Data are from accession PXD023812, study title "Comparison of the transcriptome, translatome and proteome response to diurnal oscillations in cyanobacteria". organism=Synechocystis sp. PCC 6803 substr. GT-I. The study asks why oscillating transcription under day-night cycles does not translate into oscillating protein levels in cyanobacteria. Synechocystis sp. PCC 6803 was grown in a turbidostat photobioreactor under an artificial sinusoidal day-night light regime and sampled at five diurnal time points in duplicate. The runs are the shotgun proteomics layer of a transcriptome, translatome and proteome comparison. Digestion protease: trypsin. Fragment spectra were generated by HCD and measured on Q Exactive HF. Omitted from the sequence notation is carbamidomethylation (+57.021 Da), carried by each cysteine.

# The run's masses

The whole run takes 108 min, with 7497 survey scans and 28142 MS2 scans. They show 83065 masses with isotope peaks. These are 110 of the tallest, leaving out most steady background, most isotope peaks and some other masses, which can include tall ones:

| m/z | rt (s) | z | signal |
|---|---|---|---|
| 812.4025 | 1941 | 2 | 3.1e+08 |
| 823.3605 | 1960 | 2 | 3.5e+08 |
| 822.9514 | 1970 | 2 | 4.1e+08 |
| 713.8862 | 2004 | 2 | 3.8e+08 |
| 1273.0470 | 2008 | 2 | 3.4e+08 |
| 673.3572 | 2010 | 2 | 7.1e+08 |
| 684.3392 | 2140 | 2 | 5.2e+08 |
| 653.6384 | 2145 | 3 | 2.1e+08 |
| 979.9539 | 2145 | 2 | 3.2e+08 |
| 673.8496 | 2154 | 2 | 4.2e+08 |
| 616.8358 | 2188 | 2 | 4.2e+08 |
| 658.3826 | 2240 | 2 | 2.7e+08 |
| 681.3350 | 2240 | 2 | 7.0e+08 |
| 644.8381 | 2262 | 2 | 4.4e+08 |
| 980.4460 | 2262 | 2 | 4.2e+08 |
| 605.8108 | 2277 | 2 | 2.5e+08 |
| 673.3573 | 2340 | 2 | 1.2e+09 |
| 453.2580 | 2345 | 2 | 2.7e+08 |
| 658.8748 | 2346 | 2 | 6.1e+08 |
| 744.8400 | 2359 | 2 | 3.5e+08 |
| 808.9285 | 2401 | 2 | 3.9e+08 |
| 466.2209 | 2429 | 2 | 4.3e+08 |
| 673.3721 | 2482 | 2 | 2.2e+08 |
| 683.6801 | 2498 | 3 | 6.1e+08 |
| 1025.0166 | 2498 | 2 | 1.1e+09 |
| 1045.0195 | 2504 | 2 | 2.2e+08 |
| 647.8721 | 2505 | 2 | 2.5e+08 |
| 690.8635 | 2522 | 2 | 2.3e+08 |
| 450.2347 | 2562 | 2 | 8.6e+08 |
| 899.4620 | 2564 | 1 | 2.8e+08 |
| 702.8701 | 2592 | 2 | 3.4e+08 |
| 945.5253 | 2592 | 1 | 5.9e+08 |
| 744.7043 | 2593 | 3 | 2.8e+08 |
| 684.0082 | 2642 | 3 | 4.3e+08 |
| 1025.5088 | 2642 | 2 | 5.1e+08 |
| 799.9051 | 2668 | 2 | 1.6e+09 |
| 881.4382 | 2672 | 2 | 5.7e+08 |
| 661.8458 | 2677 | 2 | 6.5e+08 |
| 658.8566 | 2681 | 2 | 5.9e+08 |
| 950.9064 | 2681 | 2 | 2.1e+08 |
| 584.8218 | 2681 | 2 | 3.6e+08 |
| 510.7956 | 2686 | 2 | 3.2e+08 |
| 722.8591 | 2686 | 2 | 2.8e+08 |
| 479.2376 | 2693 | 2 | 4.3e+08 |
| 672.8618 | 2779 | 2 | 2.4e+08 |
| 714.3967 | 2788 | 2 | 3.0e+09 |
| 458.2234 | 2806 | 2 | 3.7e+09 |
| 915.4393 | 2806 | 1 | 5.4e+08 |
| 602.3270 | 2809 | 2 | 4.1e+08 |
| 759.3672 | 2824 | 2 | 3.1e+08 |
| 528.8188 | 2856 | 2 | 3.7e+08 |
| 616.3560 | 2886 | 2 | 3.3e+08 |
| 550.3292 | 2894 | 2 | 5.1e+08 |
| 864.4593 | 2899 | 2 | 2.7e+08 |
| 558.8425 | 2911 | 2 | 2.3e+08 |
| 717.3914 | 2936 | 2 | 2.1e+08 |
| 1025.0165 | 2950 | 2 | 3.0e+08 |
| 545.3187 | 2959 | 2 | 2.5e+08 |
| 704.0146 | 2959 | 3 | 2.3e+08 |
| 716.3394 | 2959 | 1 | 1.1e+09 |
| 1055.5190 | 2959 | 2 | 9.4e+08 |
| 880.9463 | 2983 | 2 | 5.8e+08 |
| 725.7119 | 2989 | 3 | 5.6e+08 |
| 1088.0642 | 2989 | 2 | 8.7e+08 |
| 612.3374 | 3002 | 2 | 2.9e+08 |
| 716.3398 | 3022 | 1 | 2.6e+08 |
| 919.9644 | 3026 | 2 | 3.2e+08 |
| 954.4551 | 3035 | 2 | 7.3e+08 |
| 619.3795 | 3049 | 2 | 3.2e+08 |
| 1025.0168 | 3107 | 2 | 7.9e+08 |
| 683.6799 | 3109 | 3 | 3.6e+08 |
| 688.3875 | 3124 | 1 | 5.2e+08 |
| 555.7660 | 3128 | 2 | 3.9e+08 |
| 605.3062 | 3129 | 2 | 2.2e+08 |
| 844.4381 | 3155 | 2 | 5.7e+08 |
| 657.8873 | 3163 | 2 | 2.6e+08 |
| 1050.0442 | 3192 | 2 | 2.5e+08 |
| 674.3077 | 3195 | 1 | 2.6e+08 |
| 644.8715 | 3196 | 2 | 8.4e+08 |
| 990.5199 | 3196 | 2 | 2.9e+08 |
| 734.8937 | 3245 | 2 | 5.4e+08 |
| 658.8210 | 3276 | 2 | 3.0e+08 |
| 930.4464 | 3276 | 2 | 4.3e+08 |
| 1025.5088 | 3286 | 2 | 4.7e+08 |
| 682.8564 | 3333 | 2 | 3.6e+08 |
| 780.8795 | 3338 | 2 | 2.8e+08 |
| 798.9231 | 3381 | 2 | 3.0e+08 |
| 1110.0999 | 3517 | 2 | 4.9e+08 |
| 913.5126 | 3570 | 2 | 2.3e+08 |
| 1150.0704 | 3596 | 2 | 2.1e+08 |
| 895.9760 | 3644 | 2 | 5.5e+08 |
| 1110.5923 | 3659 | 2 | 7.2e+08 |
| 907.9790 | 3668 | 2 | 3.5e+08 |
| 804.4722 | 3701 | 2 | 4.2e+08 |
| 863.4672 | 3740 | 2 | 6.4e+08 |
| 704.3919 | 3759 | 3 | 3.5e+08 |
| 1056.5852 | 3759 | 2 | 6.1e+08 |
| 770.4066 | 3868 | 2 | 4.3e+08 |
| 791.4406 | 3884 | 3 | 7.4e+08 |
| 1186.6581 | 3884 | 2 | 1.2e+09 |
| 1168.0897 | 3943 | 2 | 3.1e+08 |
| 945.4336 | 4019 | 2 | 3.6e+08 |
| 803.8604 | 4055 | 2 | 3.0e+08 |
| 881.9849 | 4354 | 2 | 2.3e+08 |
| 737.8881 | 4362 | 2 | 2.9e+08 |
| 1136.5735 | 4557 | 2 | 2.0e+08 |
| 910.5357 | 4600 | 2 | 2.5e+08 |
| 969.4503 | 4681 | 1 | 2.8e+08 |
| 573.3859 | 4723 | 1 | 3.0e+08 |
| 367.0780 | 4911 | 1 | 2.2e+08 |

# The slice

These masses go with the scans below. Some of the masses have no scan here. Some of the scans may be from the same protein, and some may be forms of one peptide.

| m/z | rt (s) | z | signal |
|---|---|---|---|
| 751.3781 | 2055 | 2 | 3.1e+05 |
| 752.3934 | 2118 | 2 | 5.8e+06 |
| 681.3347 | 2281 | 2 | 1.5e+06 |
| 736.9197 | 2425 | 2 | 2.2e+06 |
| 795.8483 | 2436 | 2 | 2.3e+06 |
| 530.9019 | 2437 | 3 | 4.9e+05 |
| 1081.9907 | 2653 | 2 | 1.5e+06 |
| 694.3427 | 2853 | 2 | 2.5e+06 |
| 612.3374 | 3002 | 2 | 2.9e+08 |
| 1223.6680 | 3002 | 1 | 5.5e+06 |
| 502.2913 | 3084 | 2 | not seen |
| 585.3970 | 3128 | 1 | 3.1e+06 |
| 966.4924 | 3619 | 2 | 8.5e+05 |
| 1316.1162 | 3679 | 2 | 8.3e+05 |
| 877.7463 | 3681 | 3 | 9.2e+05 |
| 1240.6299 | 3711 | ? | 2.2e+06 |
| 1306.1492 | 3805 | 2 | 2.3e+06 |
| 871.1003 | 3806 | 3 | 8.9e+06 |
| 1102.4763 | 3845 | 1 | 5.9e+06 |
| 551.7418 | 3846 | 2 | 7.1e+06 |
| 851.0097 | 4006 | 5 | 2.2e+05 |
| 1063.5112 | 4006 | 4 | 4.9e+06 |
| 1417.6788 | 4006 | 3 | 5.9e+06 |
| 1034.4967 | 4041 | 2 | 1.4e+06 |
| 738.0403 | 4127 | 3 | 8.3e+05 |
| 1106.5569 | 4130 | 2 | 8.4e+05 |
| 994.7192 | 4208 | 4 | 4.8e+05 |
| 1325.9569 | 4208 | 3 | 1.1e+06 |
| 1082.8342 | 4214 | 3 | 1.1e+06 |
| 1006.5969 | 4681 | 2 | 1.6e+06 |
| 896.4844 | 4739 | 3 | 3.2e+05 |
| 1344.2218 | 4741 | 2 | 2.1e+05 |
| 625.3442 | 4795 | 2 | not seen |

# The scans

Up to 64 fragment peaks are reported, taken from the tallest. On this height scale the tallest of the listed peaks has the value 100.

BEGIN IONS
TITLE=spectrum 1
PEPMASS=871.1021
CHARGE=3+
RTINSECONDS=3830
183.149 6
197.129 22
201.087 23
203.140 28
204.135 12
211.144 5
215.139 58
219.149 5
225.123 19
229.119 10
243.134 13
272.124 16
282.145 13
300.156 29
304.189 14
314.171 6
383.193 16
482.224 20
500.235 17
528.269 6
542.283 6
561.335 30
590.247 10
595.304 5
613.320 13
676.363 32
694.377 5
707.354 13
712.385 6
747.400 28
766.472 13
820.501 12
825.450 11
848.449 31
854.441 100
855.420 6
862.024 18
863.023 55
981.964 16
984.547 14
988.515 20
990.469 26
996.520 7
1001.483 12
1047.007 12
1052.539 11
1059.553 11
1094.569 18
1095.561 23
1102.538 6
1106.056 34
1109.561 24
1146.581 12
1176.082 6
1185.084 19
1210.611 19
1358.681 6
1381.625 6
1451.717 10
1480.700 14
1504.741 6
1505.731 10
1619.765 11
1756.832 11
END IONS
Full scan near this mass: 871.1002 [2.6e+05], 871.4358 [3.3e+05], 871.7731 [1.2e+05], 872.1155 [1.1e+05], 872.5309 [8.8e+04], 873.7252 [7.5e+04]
Suggested sequence: EIGTPIIMHDFFTGGFTAN(deam)TTLAR - 99%
Protein: Ribulose bisphosphate carboxylase large chain (cbbL, P54205)
Fragment assignments:
* 215.139 = a2
* 1106.056 = y20^2+
* 676.363 = y6
* 848.449 = y8
* 561.335 = y5
* 300.156 = b3
* 747.400 = y7
* 1109.561 = y11
* 1210.611 = y12
* 225.123 = b2-H2O
* 1185.084 = y22^2+
* 383.193 = b4-H2O
* 282.145 = b3-H2O
* 707.354 = internal PIIMHD
* 243.134 = b2
* 1619.765 = y15
* 1052.539 = y10
* 1756.832 = y16
* 1504.741 = y14
* 1176.082 = y22-H2O^2+

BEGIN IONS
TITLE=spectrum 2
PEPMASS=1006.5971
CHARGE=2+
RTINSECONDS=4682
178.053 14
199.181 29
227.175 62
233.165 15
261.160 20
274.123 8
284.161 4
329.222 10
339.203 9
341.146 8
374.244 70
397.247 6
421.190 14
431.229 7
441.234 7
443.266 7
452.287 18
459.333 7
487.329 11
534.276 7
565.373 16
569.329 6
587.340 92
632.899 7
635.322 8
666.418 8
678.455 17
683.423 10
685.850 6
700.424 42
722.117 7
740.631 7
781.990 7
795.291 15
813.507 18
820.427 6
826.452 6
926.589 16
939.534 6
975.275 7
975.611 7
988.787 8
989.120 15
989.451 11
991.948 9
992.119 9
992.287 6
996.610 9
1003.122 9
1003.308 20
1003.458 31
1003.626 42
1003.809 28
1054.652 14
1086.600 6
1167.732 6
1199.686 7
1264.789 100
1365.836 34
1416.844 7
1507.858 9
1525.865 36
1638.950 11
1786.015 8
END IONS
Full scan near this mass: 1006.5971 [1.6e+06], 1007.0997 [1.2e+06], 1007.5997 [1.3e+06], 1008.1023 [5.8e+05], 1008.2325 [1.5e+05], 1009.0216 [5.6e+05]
Suggested sequence: IIFLCTPIQLILPTLEK - 99%
Protein: Prephenate dehydrogenase (tyrA, P73906)
Fragment assignments:
* 1264.789 = y11
* 587.340 = y5
* 374.244 = b3
* 227.175 = b2
* 700.424 = y6
* 1525.865 = y13
* 1365.836 = y12
* 199.181 = a2
* 261.160 = internal IF
* 452.287 = internal PIQL
* 813.507 = y7
* 678.455 = internal PIQLIL
* 565.373 = internal PIQLI
* 926.589 = y8
* 233.165 = internal IF-CO
* 1054.652 = y9
* 421.190 = internal FLC
* 487.329 = b4
* 1638.950 = y14
* 683.423 = y12^2+
* 339.203 = internal PIQ
* 1507.858 = y13-H2O
* 274.123 = internal LC
* 1786.015 = y15
* 534.276 = internal IFLC
* 459.333 = a4
* 632.899 = y11^2+
* 1199.686 = b10
* 441.234 = internal PTLE
* 1167.732 = y10
* 569.329 = y5-H2O
* 1086.600 = b9

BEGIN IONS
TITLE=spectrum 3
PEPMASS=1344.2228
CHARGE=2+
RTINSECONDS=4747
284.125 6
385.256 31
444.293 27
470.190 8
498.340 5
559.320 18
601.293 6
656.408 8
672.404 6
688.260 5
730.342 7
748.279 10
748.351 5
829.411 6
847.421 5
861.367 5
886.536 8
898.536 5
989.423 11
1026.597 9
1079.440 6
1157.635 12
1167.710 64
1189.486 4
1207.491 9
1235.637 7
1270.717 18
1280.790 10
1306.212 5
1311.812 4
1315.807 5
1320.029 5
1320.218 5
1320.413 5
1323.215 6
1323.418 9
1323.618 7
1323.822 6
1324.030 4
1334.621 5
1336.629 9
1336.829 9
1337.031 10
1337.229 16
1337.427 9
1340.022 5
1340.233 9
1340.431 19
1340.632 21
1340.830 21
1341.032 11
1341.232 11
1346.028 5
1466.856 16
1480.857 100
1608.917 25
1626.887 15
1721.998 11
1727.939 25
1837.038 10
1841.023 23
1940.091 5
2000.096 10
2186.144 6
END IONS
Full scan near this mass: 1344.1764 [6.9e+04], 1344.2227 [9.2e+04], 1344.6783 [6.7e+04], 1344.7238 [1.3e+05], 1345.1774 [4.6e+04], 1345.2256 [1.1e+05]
Suggested sequence: EVSLGDFVLTCGEIPALTLIN(deam)GVIR - 99%
Protein: tRNA (guanine-N(1)-)-methyltransferase (trmD, P72828)
Fragment assignments:
* 1167.710 = y11
* 444.293 = y4
* 1727.939 = y16
* 1841.023 = y17
* 559.320 = y5
* 1466.856 = y14
* 1626.887 = y15
* 1280.790 = y12
* 886.536 = y8
* 730.342 = b7-H2O
* 829.411 = b8-H2O
* 672.404 = y6
* 1940.091 = y18
* 748.351 = b7
* 847.421 = b8

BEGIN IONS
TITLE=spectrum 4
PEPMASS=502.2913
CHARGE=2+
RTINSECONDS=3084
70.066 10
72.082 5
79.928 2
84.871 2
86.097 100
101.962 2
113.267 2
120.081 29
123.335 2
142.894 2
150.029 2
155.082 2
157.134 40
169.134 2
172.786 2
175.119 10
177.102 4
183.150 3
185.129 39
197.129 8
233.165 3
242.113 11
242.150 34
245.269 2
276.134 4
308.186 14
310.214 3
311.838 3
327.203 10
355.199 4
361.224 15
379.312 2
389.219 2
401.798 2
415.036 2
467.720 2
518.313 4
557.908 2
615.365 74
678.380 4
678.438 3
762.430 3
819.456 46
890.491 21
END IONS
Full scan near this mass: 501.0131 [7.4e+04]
Suggested sequence: IAGFPLVMR - 99%
Protein: Short-chain alcohol dehydrogenase family (slr1208, P73359)
Fragment assignments:
* 86.097 = Imm-L/I
* 615.365 = y5
* 819.456 = y7
* 157.134 = a2
* 185.129 = b2
* 242.150 = b3
* 120.081 = Imm-F
* 890.491 = y8
* 361.224 = a4
* 308.186 = y5^2+
* 70.066 = Imm-P
* 175.119 = y1
* 72.082 = Imm-V
* 276.134 = internal AGF
* 518.313 = y4
* 762.430 = y6
* 310.214 = internal PLV
* 389.219 = b4

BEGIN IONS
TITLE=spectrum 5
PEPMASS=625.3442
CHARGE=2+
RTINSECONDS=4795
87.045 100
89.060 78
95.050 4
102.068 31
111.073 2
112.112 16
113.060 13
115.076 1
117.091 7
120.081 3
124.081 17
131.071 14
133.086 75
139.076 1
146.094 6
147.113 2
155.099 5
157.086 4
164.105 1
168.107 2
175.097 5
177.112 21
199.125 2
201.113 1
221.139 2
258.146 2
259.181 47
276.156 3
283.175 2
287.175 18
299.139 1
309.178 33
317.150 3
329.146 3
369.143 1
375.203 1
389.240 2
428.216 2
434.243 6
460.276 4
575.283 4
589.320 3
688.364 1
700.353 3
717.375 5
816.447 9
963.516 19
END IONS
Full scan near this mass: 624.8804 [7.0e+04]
Suggested sequence: (+26)-FLFVQEAIEK - 85%
Protein: Ribulose bisphosphate carboxylase large chain (cbbL, P54205)
Fragment assignments:
* 259.181 = a2
* 963.516 = y8
* 287.175 = b2
* 816.447 = y7
* 146.094 = a1
* 434.243 = b3
* 717.375 = y6
* 460.276 = y4
* 589.320 = y5
* 120.081 = Imm-F
* 700.353 = y6-NH3
* 329.146 = internal QEA
* 276.156 = y2
* 428.216 = internal VQEA
* 389.240 = y3
* 147.113 = y1
* 258.146 = y2-H2O
* 375.203 = internal FVQ

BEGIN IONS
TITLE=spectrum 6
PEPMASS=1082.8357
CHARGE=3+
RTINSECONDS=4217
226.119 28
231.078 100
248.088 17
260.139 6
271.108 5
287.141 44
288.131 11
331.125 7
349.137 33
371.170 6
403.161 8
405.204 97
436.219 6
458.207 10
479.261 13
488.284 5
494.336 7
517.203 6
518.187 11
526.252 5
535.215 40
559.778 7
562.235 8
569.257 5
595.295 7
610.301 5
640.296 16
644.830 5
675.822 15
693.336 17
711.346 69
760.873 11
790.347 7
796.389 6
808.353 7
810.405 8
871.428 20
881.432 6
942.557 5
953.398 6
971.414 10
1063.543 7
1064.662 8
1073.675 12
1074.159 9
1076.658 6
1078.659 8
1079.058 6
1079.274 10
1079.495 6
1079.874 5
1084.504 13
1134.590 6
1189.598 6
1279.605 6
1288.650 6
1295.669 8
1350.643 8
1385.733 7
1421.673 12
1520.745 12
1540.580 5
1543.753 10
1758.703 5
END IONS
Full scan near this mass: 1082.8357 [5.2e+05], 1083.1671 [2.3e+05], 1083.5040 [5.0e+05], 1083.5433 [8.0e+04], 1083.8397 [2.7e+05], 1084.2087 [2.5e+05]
Suggested sequence: MTPQPGVPAEEAAAAVAAESSTGTWTTVWTDN - 90%
Protein: Ribulose bisphosphate carboxylase large chain (cbbL, P54205)
Fragment assignments:
* 711.346 = b7
* 535.215 = y4
* 349.137 = y3
* 693.336 = b7-H2O
* 248.088 = y2
* 479.261 = internal PQPGV
* 1421.673 = b15
* 1520.745 = b16
* 518.187 = y4-NH3
* 458.207 = b4
* 403.161 = internal WTD
* 1350.643 = b14
* 331.125 = y3-H2O
* 517.203 = y4-H2O
* 1279.605 = b13
* 569.257 = internal PAEEAA

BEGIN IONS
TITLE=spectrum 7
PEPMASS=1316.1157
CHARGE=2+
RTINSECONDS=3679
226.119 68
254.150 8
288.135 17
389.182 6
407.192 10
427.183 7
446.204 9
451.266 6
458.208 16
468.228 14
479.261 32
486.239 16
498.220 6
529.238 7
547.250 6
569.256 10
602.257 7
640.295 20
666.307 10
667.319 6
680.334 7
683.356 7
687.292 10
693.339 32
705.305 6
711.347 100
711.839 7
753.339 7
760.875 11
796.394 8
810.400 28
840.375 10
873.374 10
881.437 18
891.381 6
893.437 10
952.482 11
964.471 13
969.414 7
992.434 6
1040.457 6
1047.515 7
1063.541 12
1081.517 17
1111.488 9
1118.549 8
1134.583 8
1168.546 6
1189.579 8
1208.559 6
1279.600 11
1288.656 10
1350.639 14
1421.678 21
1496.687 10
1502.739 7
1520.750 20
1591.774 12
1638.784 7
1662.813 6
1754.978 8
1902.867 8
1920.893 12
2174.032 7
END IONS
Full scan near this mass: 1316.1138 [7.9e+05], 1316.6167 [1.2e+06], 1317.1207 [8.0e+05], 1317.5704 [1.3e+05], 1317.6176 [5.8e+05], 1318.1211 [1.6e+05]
Against scan 6, this peptide measures about 615.27 Da lighter. Recurring here: scan 6's b4, b7, b13, b14, b15 and b16.
Suggested sequence: MTPQPGVPAEEAAAAVAAESSTGTWTT - 99%
Protein: Ribulose bisphosphate carboxylase large chain (cbbL, P54205)
Fragment assignments:
* 711.347 = b7
* 226.119 = internal PQ
* 693.339 = b7-H2O
* 479.261 = internal PQPGV
* 1421.678 = b15
* 1520.750 = b16
* 288.135 = internal TW
* 458.208 = b4
* 1350.639 = b14
* 1920.893 = y20
* 1591.774 = b17
* 1279.600 = b13
* 569.256 = internal PAEEAA
* 666.307 = y6
* 407.192 = y3
* 840.375 = y8
* 446.204 = internal TGTW
* 1111.488 = y11
* 1902.867 = y20-H2O
* 254.150 = internal PGV
* 1502.739 = b16-H2O
* 2174.032 = y23
* 427.183 = internal PAEE
* 969.414 = y9
* 753.339 = y7
* 683.356 = a7
* 498.220 = internal PAEEA
* 547.250 = y5-H2O
* 1208.559 = b12
* 389.182 = y3-H2O
* 1040.457 = y10
* 1662.813 = b18

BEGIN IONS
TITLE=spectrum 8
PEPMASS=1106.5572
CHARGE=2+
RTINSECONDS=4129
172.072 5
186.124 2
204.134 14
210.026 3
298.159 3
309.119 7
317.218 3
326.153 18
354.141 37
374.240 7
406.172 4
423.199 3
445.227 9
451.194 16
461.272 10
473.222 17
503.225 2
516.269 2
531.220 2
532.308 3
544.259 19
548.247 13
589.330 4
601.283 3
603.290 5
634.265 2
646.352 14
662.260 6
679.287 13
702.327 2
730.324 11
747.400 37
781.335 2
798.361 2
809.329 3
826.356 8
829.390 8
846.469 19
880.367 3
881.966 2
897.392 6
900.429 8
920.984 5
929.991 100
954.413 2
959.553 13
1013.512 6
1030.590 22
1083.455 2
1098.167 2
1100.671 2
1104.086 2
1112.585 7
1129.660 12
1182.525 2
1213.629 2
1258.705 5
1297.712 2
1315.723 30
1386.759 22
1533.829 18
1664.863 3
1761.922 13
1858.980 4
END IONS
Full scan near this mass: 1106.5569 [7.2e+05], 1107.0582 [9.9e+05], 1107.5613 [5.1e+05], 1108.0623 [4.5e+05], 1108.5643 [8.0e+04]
Suggested sequence: (pyro)-QAGNPPMFAGEVALVTGGASGIGK - 99%
Protein: Short-chain alcohol dehydrogenase family (slr1208, P73359)
Fragment assignments:
* 929.991 = y20^2+
* 747.400 = y9
* 354.141 = b4
* 1315.723 = y15
* 1030.590 = y12
* 1386.759 = y16
* 846.469 = y10
* 544.259 = internal PPMFA
* 326.153 = internal PPM
* 1533.829 = y17
* 473.222 = internal PPMF
* 451.194 = b5
* 204.134 = y2
* 646.352 = y8
* 1761.922 = y19
* 679.287 = b7
* 959.553 = y11
* 548.247 = b6
* 1129.660 = y13
* 461.272 = y5
* 826.356 = b8
* 374.240 = y4
* 897.392 = b9
* 662.260 = b7-NH3
* 1258.705 = y14
* 920.984 = y20-H2O^2+
* 172.072 = internal GN
* 589.330 = y7
* 1858.980 = y20
* 423.199 = a5
* 532.308 = y6
* 809.329 = b8-NH3
* 317.218 = y3
* 601.283 = internal PPMFAG
* 1664.863 = y18
* 880.367 = b9-NH3
* 186.124 = y2-H2O
* 798.361 = a8
* 1182.525 = b12
* 1083.455 = b11
* 531.220 = b6-NH3
* 954.413 = b10
* 1297.712 = y15-H2O

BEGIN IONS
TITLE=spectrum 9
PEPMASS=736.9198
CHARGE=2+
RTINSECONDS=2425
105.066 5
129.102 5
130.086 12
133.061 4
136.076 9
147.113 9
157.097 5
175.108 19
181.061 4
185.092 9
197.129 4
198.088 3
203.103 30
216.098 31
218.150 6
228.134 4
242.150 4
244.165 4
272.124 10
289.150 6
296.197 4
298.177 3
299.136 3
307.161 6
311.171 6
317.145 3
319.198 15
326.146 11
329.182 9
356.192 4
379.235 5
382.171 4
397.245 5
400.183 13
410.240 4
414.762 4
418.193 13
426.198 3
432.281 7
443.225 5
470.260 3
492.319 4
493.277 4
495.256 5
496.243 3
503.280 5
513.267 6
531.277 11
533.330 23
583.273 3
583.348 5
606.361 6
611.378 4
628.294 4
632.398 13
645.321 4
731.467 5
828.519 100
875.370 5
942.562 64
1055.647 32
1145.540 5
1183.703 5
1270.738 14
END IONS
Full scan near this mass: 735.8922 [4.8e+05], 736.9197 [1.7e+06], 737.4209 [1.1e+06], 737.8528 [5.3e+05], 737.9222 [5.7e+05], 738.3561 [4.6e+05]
Suggested sequence: TTSQLNPVVTITAK - 99%
Protein: Slr1073 protein (slr1073, P72909)
Fragment assignments:
* 828.519 = y8
* 942.562 = y9
* 1055.647 = y10
* 216.098 = internal SQ
* 203.103 = b2
* 533.330 = y5
* 175.108 = a2
* 319.198 = y3
* 1270.738 = y12
* 400.183 = b4-H2O
* 418.193 = b4
* 632.398 = y6
* 130.086 = y1-NH3
* 531.277 = b5
* 272.124 = b3-H2O
* 329.182 = internal SQL
* 147.113 = y1
* 185.092 = b2-H2O
* 432.281 = y4
* 513.267 = b5-H2O
* 218.150 = y2
* 311.171 = internal NPV
* 731.467 = y7
* 443.225 = internal SQLN
* 397.245 = internal PVVT
* 583.348 = y11-H2O^2+
* 503.280 = a5
* 129.102 = y1-H2O
* 1183.703 = y11
* 296.197 = internal PVV
* 414.762 = y8^2+
* 628.294 = b6-NH3
* 197.129 = internal PV
* 228.134 = internal LN
* 242.150 = internal QL
* 645.321 = b6
* 611.378 = internal PVVTIT
* 356.192 = internal QLN
* 410.240 = internal NPVV
* 198.088 = internal SQ-H2O
* 317.145 = internal TSQ
* 299.136 = internal TSQ-H2O

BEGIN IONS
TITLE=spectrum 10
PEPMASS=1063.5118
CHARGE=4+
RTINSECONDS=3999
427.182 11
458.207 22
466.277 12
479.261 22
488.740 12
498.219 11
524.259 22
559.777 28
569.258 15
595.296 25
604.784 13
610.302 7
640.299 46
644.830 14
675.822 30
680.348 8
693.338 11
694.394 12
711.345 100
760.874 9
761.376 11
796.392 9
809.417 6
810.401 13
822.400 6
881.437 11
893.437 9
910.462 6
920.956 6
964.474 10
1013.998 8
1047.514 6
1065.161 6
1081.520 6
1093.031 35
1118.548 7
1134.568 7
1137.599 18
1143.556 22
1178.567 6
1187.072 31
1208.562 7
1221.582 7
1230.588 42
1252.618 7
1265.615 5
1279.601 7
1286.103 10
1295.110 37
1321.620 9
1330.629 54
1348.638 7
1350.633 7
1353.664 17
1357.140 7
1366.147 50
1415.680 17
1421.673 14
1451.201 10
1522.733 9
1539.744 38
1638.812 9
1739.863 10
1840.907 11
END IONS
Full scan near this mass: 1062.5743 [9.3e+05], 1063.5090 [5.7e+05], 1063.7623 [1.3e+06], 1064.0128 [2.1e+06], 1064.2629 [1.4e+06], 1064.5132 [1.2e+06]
Relative to scan 6, the neutral mass is about 1004.53 Da heavier. Shared peaks include that scan's b4, b7, b13, b14 and b15. Shifted by that mass: scan 6's y2 to 1252.618 (y10 here), y3 to 1353.664 (y11 here), y4 to 1539.744 (y12 here).
Suggested sequence: MTPQPGVPAEEAAAAVAAESSTGTWTTVWTDNLTDLDRYK - 99%
Protein: Ribulose bisphosphate carboxylase large chain (cbbL, P54205)
Fragment assignments:
* 711.345 = b7
* 1330.629 = y23^2+
* 1366.147 = y24^2+
* 1230.588 = y21^2+
* 1539.744 = y12
* 1295.110 = y22^2+
* 1093.031 = y18^2+
* 1187.072 = y20^2+
* 479.261 = internal PQPGV
* 1143.556 = y19^2+
* 458.207 = b4
* 1137.599 = y9
* 1353.664 = y11
* 1415.680 = y25^2+
* 569.258 = internal PAEEAA
* 1421.673 = b15
* 694.394 = y5
* 466.277 = y3
* 498.219 = internal PAEEA
* 761.376 = y12-H2O^2+
* 427.182 = internal PAEE
* 693.338 = b7-H2O
* 1840.907 = y15
* 1286.103 = y22-H2O^2+
* 1451.201 = y26^2+
* 1739.863 = y14
* 1638.812 = y13
* 1321.620 = y23-H2O^2+
* 893.437 = y7-NH3
* 1013.998 = y16^2+
* 1252.618 = y10
* 1279.601 = b13
* 1357.140 = y24-H2O^2+
* 1221.582 = y21-H2O^2+
* 1208.562 = b12
* 1350.633 = b14
* 1178.567 = y20-NH3^2+
* 809.417 = y6
* 920.956 = y15^2+
* 910.462 = y7

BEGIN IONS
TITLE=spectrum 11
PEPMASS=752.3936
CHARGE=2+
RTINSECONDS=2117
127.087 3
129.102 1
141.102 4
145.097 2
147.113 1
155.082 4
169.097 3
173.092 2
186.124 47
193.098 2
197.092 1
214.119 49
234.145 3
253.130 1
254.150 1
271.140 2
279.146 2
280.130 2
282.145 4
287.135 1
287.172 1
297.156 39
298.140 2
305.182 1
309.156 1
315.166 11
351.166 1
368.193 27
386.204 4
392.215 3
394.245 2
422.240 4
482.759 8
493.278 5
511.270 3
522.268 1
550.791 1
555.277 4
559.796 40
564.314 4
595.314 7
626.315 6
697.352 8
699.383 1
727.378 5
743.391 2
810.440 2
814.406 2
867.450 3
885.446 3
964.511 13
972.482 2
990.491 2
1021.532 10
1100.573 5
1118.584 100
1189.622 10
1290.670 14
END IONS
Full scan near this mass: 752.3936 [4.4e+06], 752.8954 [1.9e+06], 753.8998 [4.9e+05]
Suggested sequence: NVTAPGPGLAAYSASK - 99%
Protein: Short-chain alcohol dehydrogenase family (slr1208, P73359)
Fragment assignments:
* 1118.584 = y12
* 214.119 = b2
* 186.124 = a2
* 559.796 = y12^2+
* 297.156 = b3-H2O
* 368.193 = b4-H2O
* 1290.670 = y14
* 964.511 = y10
* 315.166 = b3
* 1189.622 = y13
* 1021.532 = y11
* 697.352 = y7
* 482.759 = y10^2+
* 595.314 = y13^2+
* 626.315 = y6
* 493.278 = internal PGPGLA
* 1100.573 = y12-H2O
* 422.240 = internal PGPGL
* 155.082 = internal PG
* 555.277 = y5
* 386.204 = b4
* 141.102 = internal AP-CO
* 511.270 = y11^2+
* 392.215 = y4
* 169.097 = internal AP
* 234.145 = y2
* 127.087 = internal PG-CO
* 867.450 = y9
* 173.092 = internal TA
* 145.097 = internal TA-CO
* 298.140 = b3-NH3
* 810.440 = y8
* 743.391 = p-H2O^2+
* 197.092 = b2-NH3
* 147.113 = y1
* 287.172 = a3
* 550.791 = y12-H2O^2+
* 305.182 = y3
* 309.156 = internal PGPG
* 522.268 = b6-H2O
* 129.102 = y1-H2O

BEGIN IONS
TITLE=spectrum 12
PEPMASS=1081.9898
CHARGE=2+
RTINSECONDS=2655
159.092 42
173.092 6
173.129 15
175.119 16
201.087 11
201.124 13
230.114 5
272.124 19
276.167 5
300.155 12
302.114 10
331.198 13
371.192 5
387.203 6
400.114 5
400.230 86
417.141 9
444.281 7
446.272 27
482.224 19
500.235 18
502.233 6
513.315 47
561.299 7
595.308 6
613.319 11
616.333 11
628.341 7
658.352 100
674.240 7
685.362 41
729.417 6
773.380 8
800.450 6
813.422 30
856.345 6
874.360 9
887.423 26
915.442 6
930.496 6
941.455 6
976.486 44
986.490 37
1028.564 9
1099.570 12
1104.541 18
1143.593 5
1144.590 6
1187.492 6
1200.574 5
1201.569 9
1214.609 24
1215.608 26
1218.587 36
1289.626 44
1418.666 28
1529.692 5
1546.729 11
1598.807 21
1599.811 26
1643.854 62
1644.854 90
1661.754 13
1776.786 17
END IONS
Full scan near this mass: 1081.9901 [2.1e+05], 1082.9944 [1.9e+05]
Suggested sequence: SLWDDQEANQYQGDLPQR - 99%
Protein: Short-chain alcohol dehydrogenase family (slr1208, P73359)
Fragment assignments:
* 400.230 = y3
* 513.315 = y4
* 1289.626 = y11
* 976.486 = y8
* 159.092 = Imm-W
* 685.362 = y6
* 1218.587 = y10
* 813.422 = y7
* 1418.666 = y12
* 1104.541 = y9
* 1776.786 = y15
* 175.119 = y1
* 173.129 = a2
* 201.124 = b2
* 1661.754 = y14
* 201.087 = internal EA
* 1546.729 = y13
* 302.114 = internal WD
* 874.360 = b7
* 417.141 = internal WDD
* 1201.569 = y10-NH3
* 628.341 = y5
* 856.345 = b7-H2O
* 1187.492 = b10
* 502.233 = b4
* 173.092 = internal EA-CO
* 387.203 = b3
* 1529.692 = y13-NH3
* 1200.574 = y10-H2O

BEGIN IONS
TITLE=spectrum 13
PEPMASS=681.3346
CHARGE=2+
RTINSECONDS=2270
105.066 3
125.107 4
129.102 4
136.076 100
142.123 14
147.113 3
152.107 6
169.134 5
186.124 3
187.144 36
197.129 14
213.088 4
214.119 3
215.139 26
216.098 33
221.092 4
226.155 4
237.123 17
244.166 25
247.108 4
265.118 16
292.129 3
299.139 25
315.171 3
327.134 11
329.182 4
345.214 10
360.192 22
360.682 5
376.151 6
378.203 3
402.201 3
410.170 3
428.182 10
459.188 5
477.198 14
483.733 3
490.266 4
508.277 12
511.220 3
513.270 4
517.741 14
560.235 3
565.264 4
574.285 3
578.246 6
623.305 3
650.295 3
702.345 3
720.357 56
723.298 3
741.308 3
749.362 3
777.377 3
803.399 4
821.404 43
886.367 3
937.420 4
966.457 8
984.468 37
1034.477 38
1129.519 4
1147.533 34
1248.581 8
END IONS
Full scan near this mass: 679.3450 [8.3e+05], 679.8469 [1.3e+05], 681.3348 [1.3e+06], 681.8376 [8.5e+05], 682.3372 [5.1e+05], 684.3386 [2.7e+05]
Suggested sequence: LTYYTPDYTPK - 99%
Protein: Ribulose bisphosphate carboxylase large chain (cbbL, P54205)
Fragment assignments:
* 136.076 = Imm-Y
* 720.357 = y6
* 821.404 = y7
* 984.468 = y8
* 187.144 = a2
* 1147.533 = y9
* 215.139 = b2
* 299.139 = internal YY-CO
* 244.166 = y2
* 360.192 = b3-H2O
* 237.123 = internal TY-CO
* 265.118 = internal TY
* 197.129 = b2-H2O
* 477.198 = internal YTPD
* 508.277 = y4
* 327.134 = internal YY
* 345.214 = y3
* 428.182 = internal TYY
* 1248.581 = y10
* 966.457 = y8-H2O
* 376.151 = internal PDY
* 360.682 = y6^2+
* 490.266 = y4-H2O
* 1129.519 = y9-H2O
* 226.155 = y2-H2O
* 247.108 = internal TY-H2O
* 213.088 = internal PD
* 565.264 = y9-H2O^2+
* 803.399 = y7-H2O
* 129.102 = y1-H2O
* 378.203 = b3
* 147.113 = y1
* 410.170 = internal TYY-H2O
* 702.345 = y6-H2O
* 402.201 = y7-H2O^2+
* 623.305 = y5
* 483.733 = y8-H2O^2+

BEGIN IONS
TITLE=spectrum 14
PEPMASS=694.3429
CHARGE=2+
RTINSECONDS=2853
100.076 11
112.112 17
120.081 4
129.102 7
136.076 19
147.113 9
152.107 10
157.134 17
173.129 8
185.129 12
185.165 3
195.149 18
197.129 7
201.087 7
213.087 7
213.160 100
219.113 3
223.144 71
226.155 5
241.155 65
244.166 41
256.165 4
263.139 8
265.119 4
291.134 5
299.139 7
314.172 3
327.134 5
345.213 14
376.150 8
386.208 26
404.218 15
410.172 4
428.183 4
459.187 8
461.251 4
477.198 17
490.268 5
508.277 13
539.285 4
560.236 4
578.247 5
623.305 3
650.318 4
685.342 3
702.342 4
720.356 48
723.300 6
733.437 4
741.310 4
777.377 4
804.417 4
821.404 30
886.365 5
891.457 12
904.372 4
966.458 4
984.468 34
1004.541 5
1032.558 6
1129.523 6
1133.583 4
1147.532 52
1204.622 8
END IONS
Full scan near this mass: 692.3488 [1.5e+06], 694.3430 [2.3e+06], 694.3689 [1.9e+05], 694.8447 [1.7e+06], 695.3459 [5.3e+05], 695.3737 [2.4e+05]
Relative to scan 13, the neutral mass is about 26.02 Da heavier. Shared peaks include scan 13's y2, y3, y4, y5, y6, y7, y8 and y9. Shifted by that mass: scan 13's b2 to 241.155, b3 to 404.218.
Suggested sequence: (+26)-LTYYTPDYTPK - 85%
Protein: Ribulose bisphosphate carboxylase large chain (cbbL, P54205)
Fragment assignments:
* 213.160 = a2
* 223.144 = b2-H2O
* 241.155 = b2
* 1147.532 = y9
* 720.356 = y6
* 244.166 = y2
* 984.468 = y8
* 821.404 = y7
* 386.208 = b3-H2O
* 136.076 = Imm-Y
* 112.112 = a1
* 477.198 = internal YTPD
* 404.218 = b3
* 345.213 = y3
* 508.277 = y4
* 147.113 = y1
* 376.150 = internal PDY
* 299.139 = internal YY-CO
* 213.087 = internal PD
* 129.102 = y1-H2O
* 1129.523 = y9-H2O
* 226.155 = y2-H2O
* 490.268 = y4-H2O
* 327.134 = internal YY
* 702.342 = y6-H2O
* 966.458 = y8-H2O
* 265.119 = internal TY
* 428.183 = internal TYY
* 650.318 = b5-H2O
* 410.172 = internal TYY-H2O
* 623.305 = y5
* 685.342 = p-H2O^2+

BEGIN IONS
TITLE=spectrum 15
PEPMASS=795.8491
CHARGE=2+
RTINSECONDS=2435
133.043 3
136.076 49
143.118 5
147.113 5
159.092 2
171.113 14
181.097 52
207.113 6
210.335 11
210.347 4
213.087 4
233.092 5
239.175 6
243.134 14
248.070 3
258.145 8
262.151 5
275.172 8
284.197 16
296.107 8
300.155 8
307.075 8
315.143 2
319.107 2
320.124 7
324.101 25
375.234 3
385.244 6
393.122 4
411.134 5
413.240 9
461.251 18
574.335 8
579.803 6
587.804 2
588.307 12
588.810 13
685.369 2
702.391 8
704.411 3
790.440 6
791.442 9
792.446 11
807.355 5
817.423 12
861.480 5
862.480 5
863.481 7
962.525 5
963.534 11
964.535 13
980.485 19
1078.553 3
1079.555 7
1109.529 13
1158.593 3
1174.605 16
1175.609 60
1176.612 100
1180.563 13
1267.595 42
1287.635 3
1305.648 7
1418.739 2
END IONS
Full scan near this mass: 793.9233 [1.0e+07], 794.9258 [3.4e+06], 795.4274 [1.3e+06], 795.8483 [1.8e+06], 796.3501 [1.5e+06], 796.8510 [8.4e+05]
Suggested sequence: YCSAEYDQLWQK - 99%
Protein: Extracellular solute-binding protein (slr1740, P73732)
Fragment assignments:
* 136.076 = Imm-Y
* 1267.595 = y10
* 324.101 = b2
* 980.485 = y7
* 461.251 = y3
* 1180.563 = y9
* 1109.529 = y8
* 817.423 = y6
* 275.172 = y2
* 296.107 = a2
* 702.391 = y5
* 258.145 = y2-NH3
* 574.335 = y4
* 147.113 = y1
* 411.134 = b3
* 393.122 = b3-H2O
* 133.043 = Imm-C(cam)
* 159.092 = Imm-W
* 685.369 = y5-NH3
* 319.107 = internal CSA

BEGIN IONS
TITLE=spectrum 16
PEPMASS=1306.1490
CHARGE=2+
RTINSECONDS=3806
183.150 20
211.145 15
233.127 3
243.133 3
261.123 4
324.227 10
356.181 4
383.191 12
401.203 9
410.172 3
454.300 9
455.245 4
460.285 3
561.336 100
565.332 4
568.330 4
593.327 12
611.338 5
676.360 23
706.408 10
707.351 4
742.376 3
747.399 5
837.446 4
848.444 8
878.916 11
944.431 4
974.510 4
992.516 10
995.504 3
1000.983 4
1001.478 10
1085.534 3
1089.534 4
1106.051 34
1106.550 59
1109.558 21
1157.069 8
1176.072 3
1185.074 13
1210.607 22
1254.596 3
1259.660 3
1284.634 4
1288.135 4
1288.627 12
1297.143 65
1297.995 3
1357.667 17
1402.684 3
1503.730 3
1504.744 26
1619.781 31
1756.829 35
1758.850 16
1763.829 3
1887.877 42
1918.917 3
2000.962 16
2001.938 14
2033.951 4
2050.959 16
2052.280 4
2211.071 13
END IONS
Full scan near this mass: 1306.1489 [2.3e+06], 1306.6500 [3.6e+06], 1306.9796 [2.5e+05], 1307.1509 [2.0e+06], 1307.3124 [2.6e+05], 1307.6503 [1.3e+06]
Same neutral mass as scan 1, in a different charge state and at about the same time. The peaks in common include that scan's y8, y11, y12, y14, y15, y16, y20^2+ and y22^2+.
Suggested sequence: EIGTPIIMHDFFTGGFTAN(deam)TTLAR - 99%
Protein: Ribulose bisphosphate carboxylase large chain (cbbL, P54205)
Fragment assignments:
* 561.336 = y5
* 1297.143 = p-H2O^2+
* 1106.550 = y20^2+ M+1
* 1887.877 = y17
* 1756.829 = y16
* 1106.051 = y20^2+
* 1619.781 = y15
* 1504.744 = y14
* 676.360 = y6
* 1210.607 = y12
* 1109.558 = y11
* 183.150 = internal PI-CO
* 1357.667 = y13
* 2000.962 = y18
* 2050.959 = b19
* 211.145 = internal PI
* 2211.071 = y20
* 1185.074 = y22^2+
* 383.191 = b4-H2O
* 593.327 = b6-H2O
* 878.916 = y16^2+
* 324.227 = internal PII
* 992.516 = b9
* 706.408 = b7-H2O
* 401.203 = b4
* 848.444 = y8
* 747.399 = y7
* 611.338 = b6
* 974.510 = b9-H2O
* 2033.951 = b19-NH3
* 1000.983 = y18^2+
* 944.431 = y17^2+
* 1089.534 = b10-H2O
* 707.351 = internal PIIMHD
* 837.446 = b8-H2O
* 1254.596 = b11
* 410.172 = internal DFF
* 243.133 = b2
* 1763.829 = b16
* 1176.072 = y22-H2O^2+
* 460.285 = y4
* 995.504 = y9

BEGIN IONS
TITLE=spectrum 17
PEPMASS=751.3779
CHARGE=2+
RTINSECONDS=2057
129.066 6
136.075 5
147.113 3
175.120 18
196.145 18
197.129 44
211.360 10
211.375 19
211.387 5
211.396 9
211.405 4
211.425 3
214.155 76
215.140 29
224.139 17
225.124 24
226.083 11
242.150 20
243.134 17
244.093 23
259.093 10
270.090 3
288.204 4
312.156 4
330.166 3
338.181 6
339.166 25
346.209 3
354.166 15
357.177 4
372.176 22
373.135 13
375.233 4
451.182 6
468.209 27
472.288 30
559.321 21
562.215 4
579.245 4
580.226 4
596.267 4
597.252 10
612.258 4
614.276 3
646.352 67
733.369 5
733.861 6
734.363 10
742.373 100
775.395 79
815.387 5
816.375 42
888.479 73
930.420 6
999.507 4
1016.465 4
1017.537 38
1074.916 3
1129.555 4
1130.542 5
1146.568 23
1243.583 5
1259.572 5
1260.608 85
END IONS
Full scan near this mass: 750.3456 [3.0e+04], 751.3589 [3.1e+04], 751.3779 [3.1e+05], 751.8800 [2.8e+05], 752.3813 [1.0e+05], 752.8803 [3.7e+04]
Suggested sequence: QINEELESSPSLR - 99%
Protein: Slr1811 protein (slr1811, P73696)
Fragment assignments:
* 742.373 = p-H2O^2+
* 1260.608 = y11
* 775.395 = y7
* 214.155 = a2
* 888.479 = y8
* 646.352 = y6
* 472.288 = y4
* 215.140 = internal EL-CO
* 468.209 = b4-NH3
* 339.166 = b3-NH3
* 225.124 = b2-NH3
* 244.093 = internal NE
* 1146.568 = y10
* 372.176 = internal EEL
* 559.321 = y5
* 242.150 = b2
* 175.120 = y1
* 243.134 = internal EL
* 224.139 = b2-H2O
* 354.166 = internal EEL-H2O
* 373.135 = internal NEE
* 226.083 = internal NE-H2O
* 597.252 = b5-NH3
* 259.093 = internal EE
* 338.181 = b3-H2O
* 1243.583 = y11-NH3
* 596.267 = b5-H2O
* 357.177 = internal INE
* 312.156 = internal LES-H2O
* 288.204 = y2
* 375.233 = y3
* 999.507 = y9-H2O
* 614.276 = b5
* 330.166 = internal LES

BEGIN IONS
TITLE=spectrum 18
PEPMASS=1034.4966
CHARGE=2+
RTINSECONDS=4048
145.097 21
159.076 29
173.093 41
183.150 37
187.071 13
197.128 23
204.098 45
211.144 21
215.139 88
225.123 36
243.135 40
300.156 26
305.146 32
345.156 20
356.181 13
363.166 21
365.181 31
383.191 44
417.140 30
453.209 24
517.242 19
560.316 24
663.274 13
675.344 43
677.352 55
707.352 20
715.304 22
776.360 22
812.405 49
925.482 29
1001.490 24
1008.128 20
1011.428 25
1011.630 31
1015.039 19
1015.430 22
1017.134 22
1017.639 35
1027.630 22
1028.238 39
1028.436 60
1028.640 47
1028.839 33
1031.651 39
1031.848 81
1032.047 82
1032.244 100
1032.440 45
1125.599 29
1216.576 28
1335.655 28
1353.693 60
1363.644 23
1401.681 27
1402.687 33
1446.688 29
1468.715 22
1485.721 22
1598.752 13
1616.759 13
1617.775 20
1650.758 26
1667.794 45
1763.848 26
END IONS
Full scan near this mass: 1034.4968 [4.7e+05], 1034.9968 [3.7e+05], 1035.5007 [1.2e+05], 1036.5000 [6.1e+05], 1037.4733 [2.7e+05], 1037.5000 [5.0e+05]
Compared with scan 16, the neutral mass is about 543.30 Da lighter. Recurring here: that scan's b2 and b16. Moved by the same mass: scan 16's y7 to 204.098 (y2 here), y8 to 305.146 (y3 here), y20 to 1667.794 (y15 here).
Suggested sequence: EIGTPIIMHDFFTGGFTAN - 90%
Protein: Ribulose bisphosphate carboxylase large chain (cbbL, P54205)
Fragment assignments:
* 215.139 = a2
* 204.098 = y2
* 1667.794 = y15
* 383.191 = b4-H2O
* 243.135 = b2
* 225.123 = b2-H2O
* 1402.687 = b12 M+1
* 305.146 = y3
* 1401.681 = b12
* 1650.758 = y15-NH3
* 1763.848 = b16
* 300.156 = b3
* 363.166 = internal FTGG
* 707.352 = internal PIIMHD
* 187.071 = y2-NH3

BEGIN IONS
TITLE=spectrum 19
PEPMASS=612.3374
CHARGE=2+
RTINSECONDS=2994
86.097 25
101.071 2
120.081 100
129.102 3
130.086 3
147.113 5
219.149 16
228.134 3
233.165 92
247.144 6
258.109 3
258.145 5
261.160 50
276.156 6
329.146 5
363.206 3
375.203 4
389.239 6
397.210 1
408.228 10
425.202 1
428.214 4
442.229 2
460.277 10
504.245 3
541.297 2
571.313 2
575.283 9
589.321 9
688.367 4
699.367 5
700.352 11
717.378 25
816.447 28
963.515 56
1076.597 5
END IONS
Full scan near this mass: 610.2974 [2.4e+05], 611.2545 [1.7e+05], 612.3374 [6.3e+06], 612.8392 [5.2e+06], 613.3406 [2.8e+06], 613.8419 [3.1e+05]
Relative to scan 5, the neutral mass is about 26.01 Da lighter. Shared peaks include that scan's y1, y2, y3, y4, y5, y6, y7 and y8. Moved by the same mass: scan 5's b2 to 261.160, b3 to 408.228.
Suggested sequence: FLFVQEAIEK - 99%
Protein: Ribulose bisphosphate carboxylase large chain (cbbL, P54205)
Fragment assignments:
* 120.081 = Imm-F
* 233.165 = a2
* 963.515 = y8
* 261.160 = b2
* 816.447 = y7
* 717.378 = y6
* 86.097 = Imm-L/I
* 219.149 = internal FV-CO
* 700.352 = y6-NH3
* 460.277 = y4
* 408.228 = b3
* 589.321 = y5
* 247.144 = internal FV
* 276.156 = y2
* 389.239 = y3
* 1076.597 = y9
* 329.146 = internal QEA
* 147.113 = y1
* 258.145 = y2-H2O
* 699.367 = y6-H2O
* 375.203 = internal FVQ
* 428.214 = internal VQEA
* 504.245 = internal FVQE
* 258.109 = internal QE
* 130.086 = y1-NH3
* 129.102 = y1-H2O
* 228.134 = internal VQ
* 101.071 = Imm-Q
* 442.229 = internal QEAI
* 571.313 = y5-H2O

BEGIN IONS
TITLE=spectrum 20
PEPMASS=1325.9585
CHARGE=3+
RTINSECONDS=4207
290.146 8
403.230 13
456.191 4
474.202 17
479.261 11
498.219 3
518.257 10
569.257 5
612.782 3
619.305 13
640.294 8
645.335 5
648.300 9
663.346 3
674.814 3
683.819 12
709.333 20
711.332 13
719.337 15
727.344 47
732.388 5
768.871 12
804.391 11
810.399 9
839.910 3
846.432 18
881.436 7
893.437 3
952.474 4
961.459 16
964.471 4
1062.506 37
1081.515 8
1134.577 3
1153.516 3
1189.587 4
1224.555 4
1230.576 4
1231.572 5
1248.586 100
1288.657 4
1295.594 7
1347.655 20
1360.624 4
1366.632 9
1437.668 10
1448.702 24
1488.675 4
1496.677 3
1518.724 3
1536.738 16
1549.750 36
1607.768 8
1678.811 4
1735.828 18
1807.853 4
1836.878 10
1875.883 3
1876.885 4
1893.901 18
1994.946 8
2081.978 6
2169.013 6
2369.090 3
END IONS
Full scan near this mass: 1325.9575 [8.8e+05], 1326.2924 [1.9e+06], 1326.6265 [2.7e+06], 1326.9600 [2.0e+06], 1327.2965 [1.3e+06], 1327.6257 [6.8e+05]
Suggested sequence: M(ox)TPQPGVPAEEAAAAVAAESSTGTWTTVWTDNLTDLDR - 99%
Protein: Ribulose bisphosphate carboxylase large chain (cbbL, P54205)
Fragment assignments:
* 1248.586 = y10
* 727.344 = b7
* 1062.506 = y9
* 1549.750 = y13
* 1448.702 = y12
* 1347.655 = y11
* 709.333 = b7-H2O
* 1893.901 = y16
* 1735.828 = y14
* 846.432 = y7
* 474.202 = b4
* 961.459 = y8
* 1536.738 = b16
* 403.230 = y3
* 619.305 = y5
* 479.261 = internal PQPGV
* 1437.668 = b15
* 518.257 = y4
* 1836.878 = y15
* 1366.632 = b14
* 290.146 = y2
* 1994.946 = y17
* 1607.768 = b17
* 1295.594 = b13
* 2081.978 = y18
* 2169.013 = y19
* 1231.572 = y10-H2O M+1
* 569.257 = internal PAEEAA
* 732.388 = y6
* 1230.576 = y10-H2O
* 1876.885 = b20-H2O
* 1224.555 = b12
* 1807.853 = b19
* 456.191 = b4-H2O
* 1678.811 = b18
* 1518.724 = b16-H2O
* 2369.090 = y21
* 498.219 = internal PAEEA
* 663.346 = b7-CH4SO
* 1153.516 = b11
* 1875.883 = y16-H2O

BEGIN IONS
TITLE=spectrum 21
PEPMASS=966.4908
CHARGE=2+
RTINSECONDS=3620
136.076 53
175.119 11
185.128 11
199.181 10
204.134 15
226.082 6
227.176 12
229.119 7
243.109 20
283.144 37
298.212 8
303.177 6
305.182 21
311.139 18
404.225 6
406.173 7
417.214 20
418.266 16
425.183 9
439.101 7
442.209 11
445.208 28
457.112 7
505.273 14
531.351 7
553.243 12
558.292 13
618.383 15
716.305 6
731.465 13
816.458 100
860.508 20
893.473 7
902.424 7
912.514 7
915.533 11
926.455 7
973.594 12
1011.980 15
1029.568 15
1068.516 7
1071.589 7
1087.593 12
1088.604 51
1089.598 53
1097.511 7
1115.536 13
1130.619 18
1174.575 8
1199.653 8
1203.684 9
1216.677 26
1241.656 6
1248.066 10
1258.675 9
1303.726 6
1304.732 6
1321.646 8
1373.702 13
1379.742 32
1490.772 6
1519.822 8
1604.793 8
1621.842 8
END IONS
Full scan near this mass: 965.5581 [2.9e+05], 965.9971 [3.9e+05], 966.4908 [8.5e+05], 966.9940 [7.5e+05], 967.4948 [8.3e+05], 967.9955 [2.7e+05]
Suggested sequence: YFNQYQDIELSLLTGK - 99%
Protein: Slr1073 protein (slr1073, P72909)
Fragment assignments:
* 136.076 = Imm-Y
* 283.144 = a2
* 1379.742 = y12
* 1216.677 = y11
* 305.182 = y3
* 243.109 = internal NQ
* 860.508 = y8
* 311.139 = b2
* 418.266 = y4
* 618.383 = y6
* 204.134 = y2
* 731.465 = y7
* 973.594 = y9
* 553.243 = b4
* 227.176 = internal LL
* 199.181 = internal LL-CO
* 425.183 = b3
* 1199.653 = y11-NH3
* 1621.842 = y14
* 531.351 = y5
* 406.173 = internal NQY
* 229.119 = internal DI
* 1071.589 = y10-NH3
* 1490.772 = y13-NH3
* 716.305 = b5

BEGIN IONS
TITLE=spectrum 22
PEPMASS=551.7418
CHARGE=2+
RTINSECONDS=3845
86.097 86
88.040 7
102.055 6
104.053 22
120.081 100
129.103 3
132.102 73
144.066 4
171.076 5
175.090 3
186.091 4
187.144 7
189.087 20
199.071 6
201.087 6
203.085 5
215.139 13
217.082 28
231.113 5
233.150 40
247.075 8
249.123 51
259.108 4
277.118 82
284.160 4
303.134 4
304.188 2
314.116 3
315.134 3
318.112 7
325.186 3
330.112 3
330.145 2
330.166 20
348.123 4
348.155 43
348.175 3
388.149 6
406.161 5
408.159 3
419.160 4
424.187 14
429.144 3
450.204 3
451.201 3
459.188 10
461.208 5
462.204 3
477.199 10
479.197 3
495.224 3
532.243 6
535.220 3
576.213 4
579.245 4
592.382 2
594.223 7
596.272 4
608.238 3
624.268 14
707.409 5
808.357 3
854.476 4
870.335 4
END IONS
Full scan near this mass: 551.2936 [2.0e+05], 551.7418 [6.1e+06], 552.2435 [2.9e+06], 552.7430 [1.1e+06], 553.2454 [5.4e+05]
Suggested sequence: FEFEAMDTL - 98%
Protein: Ribulose bisphosphate carboxylase large chain (cbbL, P54205)
Fragment assignments:
* 120.081 = Imm-F
* 86.097 = Imm-L/I
* 277.118 = b2
* 132.102 = y1
* 249.123 = a2
* 348.155 = internal FEA
* 233.150 = y2
* 217.082 = internal DT
* 104.053 = Imm-M
* 189.087 = internal DT-CO
* 330.166 = y3-H2O
* 624.268 = b5
* 424.187 = b3
* 215.139 = y2-H2O
* 477.199 = internal EFEA
* 247.075 = internal MD
* 88.040 = Imm-D
* 318.112 = internal AMD
* 199.071 = internal DT-H2O
* 532.243 = y5-H2O
* 102.055 = Imm-E
* 201.087 = internal EA
* 388.149 = internal EFE-H2O
* 461.208 = y4-H2O
* 203.085 = internal AM
* 406.161 = internal EFE
* 596.272 = a5
* 419.160 = internal AMDT
* 870.335 = b7
* 259.108 = b2-H2O
* 348.123 = internal MDT
* 479.197 = internal FEAM
* 175.090 = internal AM-CO
* 808.357 = y7-H2O
* 330.112 = internal MDT-H2O
* 535.220 = b4-H2O
* 348.175 = y3
* 330.145 = internal FEA-H2O

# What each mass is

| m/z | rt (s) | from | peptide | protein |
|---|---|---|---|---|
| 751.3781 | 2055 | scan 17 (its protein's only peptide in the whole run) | QINEELESSPSLR | Slr1811 protein (P73696) (rests on one peptide) |
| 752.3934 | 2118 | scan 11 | NVTAPGPGLAAYSASK | Short-chain alcohol dehydrogenase family (P73359) |
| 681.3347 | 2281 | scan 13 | LTYYTPDYTPK | cbbL |
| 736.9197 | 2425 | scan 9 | TTSQLNPVVTITAK | Slr1073 protein (P72909) |
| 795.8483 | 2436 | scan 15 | YCSAEYDQLWQK | Extracellular solute-binding protein (P73732) |
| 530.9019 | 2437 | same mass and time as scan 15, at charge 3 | YCSAEYDQLWQK | Extracellular solute-binding protein (P73732) |
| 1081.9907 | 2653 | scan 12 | SLWDDQEANQYQGDLPQR | Short-chain alcohol dehydrogenase family (P73359) |
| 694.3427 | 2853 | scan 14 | (+26)-LTYYTPDYTPK | cbbL |
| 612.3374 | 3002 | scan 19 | FLFVQEAIEK | cbbL |
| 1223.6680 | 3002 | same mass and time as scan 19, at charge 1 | FLFVQEAIEK | cbbL |
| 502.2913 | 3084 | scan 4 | IAGFPLVMR | Short-chain alcohol dehydrogenase family (P73359) |
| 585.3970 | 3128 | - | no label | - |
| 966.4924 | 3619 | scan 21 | YFNQYQDIELSLLTGK | Slr1073 protein (P72909) |
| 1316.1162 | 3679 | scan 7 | MTPQPGVPAEEAAAAVAAESSTGTWTT | cbbL |
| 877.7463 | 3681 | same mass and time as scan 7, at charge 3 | MTPQPGVPAEEAAAAVAAESSTGTWTT | cbbL |
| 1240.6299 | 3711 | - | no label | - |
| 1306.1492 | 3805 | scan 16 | EIGTPIIMHDFFTGGFTAN(deam)TTLAR | cbbL |
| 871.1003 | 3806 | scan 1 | EIGTPIIMHDFFTGGFTAN(deam)TTLAR | cbbL |
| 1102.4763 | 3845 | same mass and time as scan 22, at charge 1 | FEFEAMDTL | cbbL |
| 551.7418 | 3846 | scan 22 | FEFEAMDTL | cbbL |
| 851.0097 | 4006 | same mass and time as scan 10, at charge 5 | MTPQPGVPAEEAAAAVAAESSTGTWTTVWTDNLTDLDRYK | cbbL |
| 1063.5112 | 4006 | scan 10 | MTPQPGVPAEEAAAAVAAESSTGTWTTVWTDNLTDLDRYK | cbbL |
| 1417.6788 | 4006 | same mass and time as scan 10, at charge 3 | MTPQPGVPAEEAAAAVAAESSTGTWTTVWTDNLTDLDRYK | cbbL |
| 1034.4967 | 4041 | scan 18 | EIGTPIIMHDFFTGGFTAN | cbbL |
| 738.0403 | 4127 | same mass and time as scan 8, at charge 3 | (pyro)-QAGNPPMFAGEVALVTGGASGIGK | Short-chain alcohol dehydrogenase family (P73359) |
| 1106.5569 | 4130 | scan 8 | (pyro)-QAGNPPMFAGEVALVTGGASGIGK | Short-chain alcohol dehydrogenase family (P73359) |
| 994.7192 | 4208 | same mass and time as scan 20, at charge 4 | M(ox)TPQPGVPAEEAAAAVAAESSTGTWTTVWTDNLTDLDR | cbbL |
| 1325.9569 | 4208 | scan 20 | M(ox)TPQPGVPAEEAAAAVAAESSTGTWTTVWTDNLTDLDR | cbbL |
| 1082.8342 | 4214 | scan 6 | MTPQPGVPAEEAAAAVAAESSTGTWTTVWTDN | cbbL |
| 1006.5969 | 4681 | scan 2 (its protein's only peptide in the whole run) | IIFLCTPIQLILPTLEK | tyrA (rests on one peptide) |
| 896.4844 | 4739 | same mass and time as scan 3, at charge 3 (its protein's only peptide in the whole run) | EVSLGDFVLTCGEIPALTLIN(deam)GVIR | trmD (rests on one peptide) |
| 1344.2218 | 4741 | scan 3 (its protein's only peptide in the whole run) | EVSLGDFVLTCGEIPALTLIN(deam)GVIR | trmD (rests on one peptide) |
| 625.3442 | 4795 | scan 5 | (+26)-FLFVQEAIEK | cbbL |

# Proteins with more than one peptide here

- Scans 1, 5, 6, 7, 10, 13, 14, 16, 18, 19, 20 and 22: 9 peptides of Ribulose bisphosphate carboxylase large chain (cbbL, P54205). These scans cover residues 17-27, 37-76, 213-222, 254-277 and 462-470 of its 470 residues.
- Scans 4, 8, 11 and 12: 4 peptides of Short-chain alcohol dehydrogenase family (slr1208, P73359). These scans cover residues 3-20, 254-262, 400-423 and 543-558 of its 657 residues.
- Scans 9 and 21: 2 peptides of Slr1073 protein (slr1073, P72909). These scans cover residues 2-15 and 33-48 of its 384 residues.